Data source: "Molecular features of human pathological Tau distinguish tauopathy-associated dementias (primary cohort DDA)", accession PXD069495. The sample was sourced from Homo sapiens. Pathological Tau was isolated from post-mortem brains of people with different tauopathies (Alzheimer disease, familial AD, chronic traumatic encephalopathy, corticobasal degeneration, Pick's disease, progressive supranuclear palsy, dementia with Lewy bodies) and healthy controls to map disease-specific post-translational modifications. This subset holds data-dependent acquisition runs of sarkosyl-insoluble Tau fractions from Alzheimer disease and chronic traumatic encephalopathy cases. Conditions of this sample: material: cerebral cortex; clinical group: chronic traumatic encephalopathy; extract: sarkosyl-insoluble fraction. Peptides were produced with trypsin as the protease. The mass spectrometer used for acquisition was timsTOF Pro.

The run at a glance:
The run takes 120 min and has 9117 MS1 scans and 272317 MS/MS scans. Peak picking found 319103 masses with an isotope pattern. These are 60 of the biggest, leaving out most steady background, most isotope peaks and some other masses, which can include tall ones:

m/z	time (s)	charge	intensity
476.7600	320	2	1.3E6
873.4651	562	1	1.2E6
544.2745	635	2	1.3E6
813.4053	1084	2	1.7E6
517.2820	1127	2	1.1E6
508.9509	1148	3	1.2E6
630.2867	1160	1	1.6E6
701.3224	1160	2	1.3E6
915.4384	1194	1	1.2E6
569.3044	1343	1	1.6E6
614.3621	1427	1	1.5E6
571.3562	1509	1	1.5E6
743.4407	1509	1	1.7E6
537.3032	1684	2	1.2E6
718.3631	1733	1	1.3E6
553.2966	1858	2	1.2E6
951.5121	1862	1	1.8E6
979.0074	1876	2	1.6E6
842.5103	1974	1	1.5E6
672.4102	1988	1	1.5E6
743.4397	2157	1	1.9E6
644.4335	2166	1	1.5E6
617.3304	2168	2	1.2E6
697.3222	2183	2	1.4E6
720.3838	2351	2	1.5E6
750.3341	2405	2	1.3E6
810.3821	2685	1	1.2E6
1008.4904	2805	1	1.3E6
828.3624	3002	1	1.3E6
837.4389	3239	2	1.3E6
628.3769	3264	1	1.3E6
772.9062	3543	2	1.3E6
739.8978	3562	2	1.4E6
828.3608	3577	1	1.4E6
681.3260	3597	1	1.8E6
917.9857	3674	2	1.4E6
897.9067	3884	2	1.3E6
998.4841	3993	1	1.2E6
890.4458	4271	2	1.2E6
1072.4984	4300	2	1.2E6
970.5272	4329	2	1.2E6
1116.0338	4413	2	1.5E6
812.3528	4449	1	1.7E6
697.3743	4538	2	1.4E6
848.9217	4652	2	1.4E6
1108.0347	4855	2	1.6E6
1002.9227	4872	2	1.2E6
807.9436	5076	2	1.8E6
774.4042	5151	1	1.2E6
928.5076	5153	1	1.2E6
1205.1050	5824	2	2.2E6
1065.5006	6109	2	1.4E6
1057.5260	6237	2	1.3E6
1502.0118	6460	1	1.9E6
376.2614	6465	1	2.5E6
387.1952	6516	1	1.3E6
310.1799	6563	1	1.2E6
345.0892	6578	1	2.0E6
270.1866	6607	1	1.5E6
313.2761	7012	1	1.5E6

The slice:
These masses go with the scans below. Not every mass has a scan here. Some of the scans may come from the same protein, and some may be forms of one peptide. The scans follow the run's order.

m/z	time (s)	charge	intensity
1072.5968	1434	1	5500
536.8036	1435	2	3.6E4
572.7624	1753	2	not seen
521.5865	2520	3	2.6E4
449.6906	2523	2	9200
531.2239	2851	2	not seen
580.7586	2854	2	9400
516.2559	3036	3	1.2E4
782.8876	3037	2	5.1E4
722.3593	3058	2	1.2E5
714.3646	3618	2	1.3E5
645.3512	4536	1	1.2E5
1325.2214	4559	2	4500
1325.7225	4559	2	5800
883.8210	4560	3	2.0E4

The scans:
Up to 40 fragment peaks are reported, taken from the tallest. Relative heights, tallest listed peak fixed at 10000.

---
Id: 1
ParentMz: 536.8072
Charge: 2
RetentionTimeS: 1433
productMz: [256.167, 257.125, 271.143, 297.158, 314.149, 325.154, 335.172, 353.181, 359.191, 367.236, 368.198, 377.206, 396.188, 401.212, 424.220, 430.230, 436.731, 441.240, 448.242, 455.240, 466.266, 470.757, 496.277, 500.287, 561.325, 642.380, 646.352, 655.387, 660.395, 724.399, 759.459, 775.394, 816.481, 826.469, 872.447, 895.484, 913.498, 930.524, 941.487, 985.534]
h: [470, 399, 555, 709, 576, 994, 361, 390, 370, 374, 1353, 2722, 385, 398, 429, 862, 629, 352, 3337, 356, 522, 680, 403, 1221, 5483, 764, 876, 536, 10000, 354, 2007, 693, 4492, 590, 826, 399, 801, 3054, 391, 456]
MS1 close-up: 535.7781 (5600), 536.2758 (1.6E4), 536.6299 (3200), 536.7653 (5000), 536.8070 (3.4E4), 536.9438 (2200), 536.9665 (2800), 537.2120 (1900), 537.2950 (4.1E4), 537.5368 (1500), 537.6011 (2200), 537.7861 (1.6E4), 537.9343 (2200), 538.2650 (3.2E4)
Possible sequences:
1) AANGVVLATEK (0.99)
From: Proteasome subunit alpha type-2 (PSMA2, P25787)
Fragment annotation: 256.17: int. GVV, 257.13: b3, 271.14: int. NGV, 314.15: b4, 359.19: y3-H2O, 377.21: y3, 396.19: b5-NH3, 430.23: y4-H2O, 448.24: y4, 561.33: y5, 642.38: y6-H2O, 660.40: y6, 759.46: y7, 816.48: y8, 913.50: y9-NH3, 930.52: y9

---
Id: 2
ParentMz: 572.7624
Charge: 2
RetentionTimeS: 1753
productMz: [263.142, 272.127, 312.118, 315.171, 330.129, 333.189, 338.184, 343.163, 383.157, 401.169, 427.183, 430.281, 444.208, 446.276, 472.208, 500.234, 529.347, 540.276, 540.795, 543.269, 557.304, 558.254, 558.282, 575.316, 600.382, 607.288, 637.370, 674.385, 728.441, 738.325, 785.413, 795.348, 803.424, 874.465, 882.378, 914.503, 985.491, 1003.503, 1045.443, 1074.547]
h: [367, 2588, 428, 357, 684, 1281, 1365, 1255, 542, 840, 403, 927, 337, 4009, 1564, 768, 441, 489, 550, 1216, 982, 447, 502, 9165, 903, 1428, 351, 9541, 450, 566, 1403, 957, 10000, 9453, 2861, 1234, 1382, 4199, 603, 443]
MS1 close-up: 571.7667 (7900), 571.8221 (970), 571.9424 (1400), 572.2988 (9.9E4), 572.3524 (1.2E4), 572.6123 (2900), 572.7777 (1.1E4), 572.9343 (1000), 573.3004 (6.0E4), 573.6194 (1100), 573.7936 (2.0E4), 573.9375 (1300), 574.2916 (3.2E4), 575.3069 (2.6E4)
Possible sequences:
1) VYSGMGPDYR (0.90)
From: Proteasome subunit alpha type-2 (PSMA2, P25787)
Fragment annotation: 263.14: b2, 338.18: y2, 607.29: y5, 738.33: y6, 795.35: y7, 882.38: y8, 1045.44: y9

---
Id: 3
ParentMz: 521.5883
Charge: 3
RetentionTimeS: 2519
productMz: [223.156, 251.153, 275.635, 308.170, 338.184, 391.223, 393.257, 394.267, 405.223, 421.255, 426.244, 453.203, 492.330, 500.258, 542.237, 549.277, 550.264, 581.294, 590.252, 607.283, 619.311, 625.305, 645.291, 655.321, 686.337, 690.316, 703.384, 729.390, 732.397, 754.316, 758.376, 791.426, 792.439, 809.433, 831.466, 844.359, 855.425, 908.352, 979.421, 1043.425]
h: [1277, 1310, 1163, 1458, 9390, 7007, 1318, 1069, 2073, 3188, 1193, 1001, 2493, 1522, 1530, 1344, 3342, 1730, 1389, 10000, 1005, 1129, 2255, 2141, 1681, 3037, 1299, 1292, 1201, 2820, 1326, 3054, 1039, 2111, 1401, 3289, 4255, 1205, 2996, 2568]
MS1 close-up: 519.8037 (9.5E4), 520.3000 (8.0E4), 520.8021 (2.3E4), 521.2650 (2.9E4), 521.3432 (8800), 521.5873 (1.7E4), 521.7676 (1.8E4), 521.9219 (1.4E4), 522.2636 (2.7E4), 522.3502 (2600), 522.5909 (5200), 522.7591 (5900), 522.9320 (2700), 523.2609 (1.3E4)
Possible sequences:
1) HIGLVYS(-h2o)GM(ox)GPDYR (0.85)
From: Proteasome subunit alpha type-2 (PSMA2, P25787)
Fragment annotation: 223.16: a2, 251.15: b2, 275.64: y4²⁺, 308.17: b3, 338.18: y2, 405.22: b8²⁺, 421.26: b4, 453.20: y3, 550.26: y4, 590.25: y5-NH3, 607.28: y5, 754.32: y6, 791.43: b8-H2O, 809.43: b8, 979.42: y9-CH4SO, 1043.43: y9

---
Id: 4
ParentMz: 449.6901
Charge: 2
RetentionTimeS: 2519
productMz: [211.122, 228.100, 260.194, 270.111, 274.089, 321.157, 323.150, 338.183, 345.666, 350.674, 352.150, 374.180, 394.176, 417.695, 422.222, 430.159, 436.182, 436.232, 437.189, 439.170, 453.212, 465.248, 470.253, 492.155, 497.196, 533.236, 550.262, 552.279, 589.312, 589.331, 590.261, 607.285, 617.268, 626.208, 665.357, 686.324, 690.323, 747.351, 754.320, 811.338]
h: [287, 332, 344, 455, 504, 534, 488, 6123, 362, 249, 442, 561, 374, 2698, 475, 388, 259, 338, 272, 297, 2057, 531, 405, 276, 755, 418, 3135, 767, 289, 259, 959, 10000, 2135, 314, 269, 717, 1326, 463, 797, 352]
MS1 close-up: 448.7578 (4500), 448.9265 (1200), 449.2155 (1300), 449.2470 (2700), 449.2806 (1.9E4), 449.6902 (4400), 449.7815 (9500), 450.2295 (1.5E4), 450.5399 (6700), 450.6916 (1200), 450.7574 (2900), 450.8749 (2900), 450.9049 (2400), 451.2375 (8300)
Relative to scan 3, this peptide measures about 664.38 Da lighter. The peaks in common include that scan's y2, y3, y4, y5 and y6.
Possible sequences:
1) SGM(ox)GPDYR (0.99)
From: Proteasome subunit alpha type-2 (PSMA2, P25787)
Fragment annotation: 228.10: b3-CH4SO, 270.11: int. GPD, 274.09: b3-H2O, 321.16: y2-NH3, 338.18: y2, 417.70: parent-CH4SO²⁺, 436.18: y3-NH3, 453.21: y3, 533.24: y4-NH3, 550.26: y4, 590.26: y5-NH3, 607.29: y5, 690.32: y6-CH4SO, 754.32: y6, 811.34: y7

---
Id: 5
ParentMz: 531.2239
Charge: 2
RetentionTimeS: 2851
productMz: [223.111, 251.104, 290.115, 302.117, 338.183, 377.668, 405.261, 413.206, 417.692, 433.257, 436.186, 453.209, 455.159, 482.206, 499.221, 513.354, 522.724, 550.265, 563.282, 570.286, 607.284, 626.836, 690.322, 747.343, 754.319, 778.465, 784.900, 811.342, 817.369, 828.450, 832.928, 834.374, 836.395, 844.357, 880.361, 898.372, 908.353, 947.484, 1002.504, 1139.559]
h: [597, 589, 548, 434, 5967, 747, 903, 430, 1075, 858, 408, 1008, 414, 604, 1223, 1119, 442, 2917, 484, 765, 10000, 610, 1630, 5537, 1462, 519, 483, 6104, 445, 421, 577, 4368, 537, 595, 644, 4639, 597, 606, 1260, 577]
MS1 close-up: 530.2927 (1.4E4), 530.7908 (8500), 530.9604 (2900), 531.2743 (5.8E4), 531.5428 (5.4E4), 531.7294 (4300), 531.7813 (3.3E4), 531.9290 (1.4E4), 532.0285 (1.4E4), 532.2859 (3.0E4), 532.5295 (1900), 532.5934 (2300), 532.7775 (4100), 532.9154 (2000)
Compared with scan 4, the neutral mass is about 163.07 Da heavier. Recurring here: scan 4's y2, y3, y4, y5, y6 and y7.
Possible sequences:
1) YSGM(ox)GPDYR (0.99)
From: Proteasome subunit alpha type-2 (PSMA2, P25787)
Fragment annotation: 223.11: a2, 251.10: b2, 290.12: b3-H2O, 302.12: int. M(ox)GP, 338.18: y2, 377.67: y6²⁺, 436.19: y3-NH3, 453.21: y3, 455.16: b4, 499.22: parent-CH4SO²⁺, 550.27: y4, 607.28: y5, 690.32: y6-CH4SO, 747.34: y7-CH4SO, 754.32: y6, 811.34: y7, 834.37: y8-CH4SO, 880.36: y8-H2O, 898.37: y8

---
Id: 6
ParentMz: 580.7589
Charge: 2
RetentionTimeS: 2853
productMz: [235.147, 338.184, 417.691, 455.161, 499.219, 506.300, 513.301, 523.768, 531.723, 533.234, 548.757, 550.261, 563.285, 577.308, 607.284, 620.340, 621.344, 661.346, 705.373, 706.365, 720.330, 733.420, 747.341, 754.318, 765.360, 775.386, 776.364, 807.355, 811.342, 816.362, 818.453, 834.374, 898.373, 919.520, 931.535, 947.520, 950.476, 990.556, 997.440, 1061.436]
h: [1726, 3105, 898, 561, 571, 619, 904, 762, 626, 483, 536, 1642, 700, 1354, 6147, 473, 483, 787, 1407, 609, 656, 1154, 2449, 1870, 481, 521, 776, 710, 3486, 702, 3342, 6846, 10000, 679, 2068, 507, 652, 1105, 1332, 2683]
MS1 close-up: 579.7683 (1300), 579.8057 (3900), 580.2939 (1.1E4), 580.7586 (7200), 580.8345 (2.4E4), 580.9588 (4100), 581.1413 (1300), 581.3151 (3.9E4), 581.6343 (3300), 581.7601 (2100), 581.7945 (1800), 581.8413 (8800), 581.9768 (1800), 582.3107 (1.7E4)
Compared with scan 2, this peptide measures about 15.99 Da heavier. Shared peaks include scan 2's y2 and y5. Moved by the same mass: that scan's y6 to 754.32, y7 to 811.34, y8 to 898.37, y9 to 1061.44.
Possible sequences:
1) VYSGM(ox)GPDYR (0.99)
From: Proteasome subunit alpha type-2 (PSMA2, P25787)
Fragment annotation: 235.15: a2, 338.18: y2, 455.16: int. YSGM(ox), 533.23: y4-NH3, 548.76: parent-CH4SO²⁺, 550.26: y4, 607.28: y5, 747.34: y7-CH4SO, 754.32: y6, 811.34: y7, 834.37: y8-CH4SO, 898.37: y8, 997.44: y9-CH4SO, 1061.44: y9

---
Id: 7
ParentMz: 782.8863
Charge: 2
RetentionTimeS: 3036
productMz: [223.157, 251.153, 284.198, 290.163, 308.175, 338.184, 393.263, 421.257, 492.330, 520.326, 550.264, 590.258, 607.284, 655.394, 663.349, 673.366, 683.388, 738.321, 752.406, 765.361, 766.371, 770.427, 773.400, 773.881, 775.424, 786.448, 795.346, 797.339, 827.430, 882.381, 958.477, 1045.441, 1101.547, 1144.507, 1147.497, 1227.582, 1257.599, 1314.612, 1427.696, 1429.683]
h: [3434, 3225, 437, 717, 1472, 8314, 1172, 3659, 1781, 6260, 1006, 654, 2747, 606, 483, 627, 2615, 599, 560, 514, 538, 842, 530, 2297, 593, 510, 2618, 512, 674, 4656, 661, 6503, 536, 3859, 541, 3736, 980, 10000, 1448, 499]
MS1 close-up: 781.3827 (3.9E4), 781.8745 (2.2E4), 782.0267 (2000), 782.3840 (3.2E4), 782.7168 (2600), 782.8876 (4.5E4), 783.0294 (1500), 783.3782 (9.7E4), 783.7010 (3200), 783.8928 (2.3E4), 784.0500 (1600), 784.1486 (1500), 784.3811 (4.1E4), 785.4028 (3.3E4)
Against scan 2, this peptide measures about 420.25 Da heavier. The peaks in common include that scan's y2, y5, y6, y7, y8 and y9. Shifted by that mass: scan 2's b2 to 683.39 (b6 here).
Possible sequences:
1) HIGLVYSGMGPDYR (0.99)
From: Proteasome subunit alpha type-2 (PSMA2, P25787)
Fragment annotation: 223.16: a2, 251.15: b2, 284.20: int. IGL, 290.16: b3-H2O, 308.18: b3, 338.18: y2, 393.26: a4, 421.26: b4, 492.33: a5, 520.33: b5, 550.26: y4, 590.26: y5-NH3, 607.28: y5, 655.39: a6, 683.39: b6, 738.32: y6, 752.41: b7-H2O, 770.43: b7, 773.88: parent-H2O²⁺, 795.35: y7, 827.43: b8, 882.38: y8, 958.48: b9, 1045.44: y9, 1144.51: y10, 1227.58: b12, 1257.60: y11, 1314.61: y12, 1427.70: y13

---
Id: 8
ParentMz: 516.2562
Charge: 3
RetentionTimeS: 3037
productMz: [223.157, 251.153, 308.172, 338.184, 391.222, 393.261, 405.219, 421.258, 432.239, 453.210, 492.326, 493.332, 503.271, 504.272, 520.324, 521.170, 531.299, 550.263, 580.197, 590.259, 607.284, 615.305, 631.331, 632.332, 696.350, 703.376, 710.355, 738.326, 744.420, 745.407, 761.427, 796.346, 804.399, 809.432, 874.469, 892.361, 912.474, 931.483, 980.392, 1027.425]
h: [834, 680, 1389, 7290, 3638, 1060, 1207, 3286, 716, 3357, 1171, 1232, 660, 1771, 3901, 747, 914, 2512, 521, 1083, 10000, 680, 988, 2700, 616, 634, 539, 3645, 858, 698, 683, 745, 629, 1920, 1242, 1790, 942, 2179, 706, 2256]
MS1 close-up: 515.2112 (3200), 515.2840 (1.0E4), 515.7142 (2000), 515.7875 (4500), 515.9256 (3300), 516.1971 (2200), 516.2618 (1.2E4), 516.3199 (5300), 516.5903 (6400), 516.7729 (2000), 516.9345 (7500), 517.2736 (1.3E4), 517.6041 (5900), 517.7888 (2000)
Against scan 3, the neutral mass is about 16.00 Da lighter. Shared peaks include that scan's b3, b4, b8, b8²⁺, y2, y3, y4 and y5. Shifted by that mass: that scan's y6 to 738.33, y9 to 1027.43.
Possible sequences:
1) HIGLVYS(-h2o)GMGPDYR (0.85)
From: Proteasome subunit alpha type-2 (PSMA2, P25787)
Fragment annotation: 223.16: a2, 251.15: b2, 308.17: b3, 338.18: y2, 393.26: a4, 405.22: b8²⁺, 421.26: b4, 453.21: y3, 492.33: a5, 520.32: b5, 550.26: y4, 590.26: y5-NH3, 607.28: y5, 696.35: y13-H2O²⁺, 738.33: y6, 809.43: b8, 1027.43: y9

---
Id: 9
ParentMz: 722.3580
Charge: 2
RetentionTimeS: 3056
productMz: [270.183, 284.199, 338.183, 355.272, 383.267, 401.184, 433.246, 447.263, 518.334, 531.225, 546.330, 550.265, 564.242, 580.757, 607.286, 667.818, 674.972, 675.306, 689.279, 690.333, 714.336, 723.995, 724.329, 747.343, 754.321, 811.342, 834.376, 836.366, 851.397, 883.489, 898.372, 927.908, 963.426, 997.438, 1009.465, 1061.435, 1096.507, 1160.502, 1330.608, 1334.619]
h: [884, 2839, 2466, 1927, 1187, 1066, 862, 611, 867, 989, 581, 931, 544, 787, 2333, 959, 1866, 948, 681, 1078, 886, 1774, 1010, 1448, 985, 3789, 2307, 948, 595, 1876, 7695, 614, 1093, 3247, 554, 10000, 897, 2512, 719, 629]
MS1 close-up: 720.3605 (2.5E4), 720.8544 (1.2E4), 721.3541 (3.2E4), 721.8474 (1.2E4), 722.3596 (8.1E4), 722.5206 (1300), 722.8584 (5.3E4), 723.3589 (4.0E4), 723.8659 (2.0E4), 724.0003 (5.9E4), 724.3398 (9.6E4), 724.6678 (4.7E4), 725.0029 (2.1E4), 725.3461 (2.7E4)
Against scan 6, the neutral mass is about 283.20 Da heavier. Shared peaks include that scan's y2, y4, y5, y6, y7, y8 and y9.
Possible sequences:
1) IGLVYSGM(ox)GPDYR (0.99)
From: Proteasome subunit alpha type-2 (PSMA2, P25787)
Fragment annotation: 270.18: int. GLV, 284.20: b3, 338.18: y2, 355.27: a4, 383.27: b4, 433.25: int. GLVY, 518.33: a5, 531.23: y9²⁺, 546.33: b5, 550.27: y4, 580.76: y10²⁺, 607.29: y5, 747.34: y7-CH4SO, 754.32: y6, 811.34: y7, 834.38: y8-CH4SO, 898.37: y8, 997.44: y9-CH4SO, 1061.44: y9, 1096.51: y10-CH4SO, 1160.50: y10, 1330.61: y12

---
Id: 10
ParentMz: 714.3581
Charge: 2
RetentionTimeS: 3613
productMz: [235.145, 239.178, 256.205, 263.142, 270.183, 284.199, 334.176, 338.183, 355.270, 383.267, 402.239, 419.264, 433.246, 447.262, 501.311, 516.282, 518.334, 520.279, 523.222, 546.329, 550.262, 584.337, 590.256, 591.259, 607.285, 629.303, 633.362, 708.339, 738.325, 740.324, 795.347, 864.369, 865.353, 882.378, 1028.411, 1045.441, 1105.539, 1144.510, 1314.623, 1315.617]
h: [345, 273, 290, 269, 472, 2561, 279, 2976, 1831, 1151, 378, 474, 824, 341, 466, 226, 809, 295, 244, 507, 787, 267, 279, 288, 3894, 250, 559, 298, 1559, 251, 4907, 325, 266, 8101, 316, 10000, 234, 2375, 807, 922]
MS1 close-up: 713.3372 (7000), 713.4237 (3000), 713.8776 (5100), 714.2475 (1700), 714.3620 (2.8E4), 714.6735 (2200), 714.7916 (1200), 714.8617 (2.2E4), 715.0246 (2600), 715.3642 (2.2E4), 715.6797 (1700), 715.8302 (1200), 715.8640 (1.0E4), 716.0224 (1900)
Compared with scan 9, this peptide measures about 16.00 Da lighter. Recurring here: that scan's b3, b4, b5, y2, y4 and y5. Moved by the same mass, divided by the ion's charge: scan 9's y6 to 738.33, y7 to 795.35, y8 to 882.38, y9 to 1045.44, y9²⁺ to 523.22.
Possible sequences:
1) IGLVYSGMGPDYR (0.99)
From: Proteasome subunit alpha type-2 (PSMA2, P25787)
Fragment annotation: 256.21: a3, 270.18: int. GLV, 284.20: b3, 338.18: y2, 355.27: a4, 383.27: b4, 433.25: int. GLVY, 518.33: a5, 523.22: y9²⁺, 546.33: b5, 550.26: y4, 590.26: y5-NH3, 607.29: y5, 629.30: y11²⁺, 633.36: b6, 738.33: y6, 795.35: y7, 864.37: y8-H2O, 865.35: y8-NH3, 882.38: y8, 1028.41: y9-NH3, 1045.44: y9, 1144.51: y10, 1314.62: y12, 1315.62: y12 13C

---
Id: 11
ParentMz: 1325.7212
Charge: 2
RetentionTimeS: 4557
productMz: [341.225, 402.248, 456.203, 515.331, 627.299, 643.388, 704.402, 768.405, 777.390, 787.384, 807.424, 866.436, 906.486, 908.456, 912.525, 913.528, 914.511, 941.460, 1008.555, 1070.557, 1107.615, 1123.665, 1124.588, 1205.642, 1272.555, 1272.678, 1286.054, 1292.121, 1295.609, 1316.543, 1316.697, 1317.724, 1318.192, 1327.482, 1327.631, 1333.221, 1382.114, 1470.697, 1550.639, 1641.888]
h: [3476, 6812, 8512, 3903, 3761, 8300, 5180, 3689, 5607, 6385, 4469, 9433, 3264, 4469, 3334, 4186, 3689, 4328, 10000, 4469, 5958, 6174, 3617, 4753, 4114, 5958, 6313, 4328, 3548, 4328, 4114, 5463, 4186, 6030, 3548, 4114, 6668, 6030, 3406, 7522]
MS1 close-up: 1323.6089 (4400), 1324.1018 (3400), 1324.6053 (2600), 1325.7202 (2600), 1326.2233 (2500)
Possible sequences:
1) KLAQQYYLVYQEPIPTAQLVQR isolated at M+1 (0.70)
From: Proteasome subunit alpha type-2 (PSMA2, P25787), if the peptide is right
Fragment annotation: 402.25: y3, 515.33: y4, 643.39: y5, 912.53: y8, 913.53: y8 13C, 1008.56: b8, 1107.62: b9, 1124.59: b19²⁺, 1316.70: parent-NH3²⁺, 1641.89: y14

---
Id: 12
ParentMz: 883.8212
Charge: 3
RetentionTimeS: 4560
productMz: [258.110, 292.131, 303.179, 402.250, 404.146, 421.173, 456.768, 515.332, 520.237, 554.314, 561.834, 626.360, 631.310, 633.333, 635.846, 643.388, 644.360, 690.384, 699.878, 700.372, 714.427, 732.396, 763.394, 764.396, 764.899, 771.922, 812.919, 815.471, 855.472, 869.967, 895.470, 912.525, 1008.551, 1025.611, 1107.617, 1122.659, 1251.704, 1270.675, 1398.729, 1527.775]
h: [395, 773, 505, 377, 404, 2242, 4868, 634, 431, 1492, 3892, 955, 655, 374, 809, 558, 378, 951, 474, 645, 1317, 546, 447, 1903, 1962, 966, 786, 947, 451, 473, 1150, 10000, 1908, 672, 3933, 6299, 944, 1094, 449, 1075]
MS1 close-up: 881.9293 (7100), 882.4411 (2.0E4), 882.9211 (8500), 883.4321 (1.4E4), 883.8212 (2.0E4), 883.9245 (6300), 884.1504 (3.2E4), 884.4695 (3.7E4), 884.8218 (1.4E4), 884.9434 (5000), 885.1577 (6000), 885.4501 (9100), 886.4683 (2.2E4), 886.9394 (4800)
Possible sequences:
1) KLAQQYYLVYQEPIPTAQLVQR (0.99)
From: Proteasome subunit alpha type-2 (PSMA2, P25787)
Fragment annotation: 258.11: int. QE, 292.13: int. QY, 303.18: y2, 402.25: y3, 421.17: int. YQE, 456.77: y8²⁺, 515.33: y4, 520.24: int. VYQE, 554.31: b9²⁺, 561.83: y10²⁺, 626.36: y11²⁺, 635.85: b10²⁺, 643.39: y5, 690.38: y12²⁺, 699.88: b11²⁺, 714.43: y6, 732.40: b6, 763.39: y13-NH3²⁺, 764.40: b12²⁺, 764.90: b12²⁺ 13C, 771.92: y13²⁺, 812.92: b13²⁺, 815.47: y7, 895.47: b7, 912.53: y8, 1008.55: b8, 1025.61: y9, 1107.62: b9, 1122.66: y10, 1251.70: y11, 1270.68: b10, 1398.73: b11, 1527.78: b12

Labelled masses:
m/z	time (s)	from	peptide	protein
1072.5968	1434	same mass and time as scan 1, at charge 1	AANGVVLATEK	PSMA2
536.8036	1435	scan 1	AANGVVLATEK	PSMA2
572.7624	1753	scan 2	VYSGMGPDYR	PSMA2
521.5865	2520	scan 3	HIGLVYS(-h2o)GM(ox)GPDYR	PSMA2
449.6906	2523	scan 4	SGM(ox)GPDYR	PSMA2
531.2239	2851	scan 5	YSGM(ox)GPDYR	PSMA2
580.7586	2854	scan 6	VYSGM(ox)GPDYR	PSMA2
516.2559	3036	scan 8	HIGLVYS(-h2o)GMGPDYR	PSMA2
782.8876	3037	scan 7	HIGLVYSGMGPDYR	PSMA2
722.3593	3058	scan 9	IGLVYSGM(ox)GPDYR	PSMA2
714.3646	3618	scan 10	IGLVYSGMGPDYR	PSMA2
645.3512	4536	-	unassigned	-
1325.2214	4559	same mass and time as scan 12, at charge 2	KLAQQYYLVYQEPIPTAQLVQR	PSMA2
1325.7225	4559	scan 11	KLAQQYYLVYQEPIPTAQLVQR isolated at M+1 (uncertain)	PSMA2, if the peptide is right
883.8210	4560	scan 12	KLAQQYYLVYQEPIPTAQLVQR	PSMA2

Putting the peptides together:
- Scans 1, 2, 3, 4, 5, 6, 7, 8, 9, 10 and 12: 7 peptides of Proteasome subunit alpha type-2 (PSMA2, P25787). These scans cover residues 40-50, 71-84 and 92-113 of its 234 residues. Scan 11 may belong here too.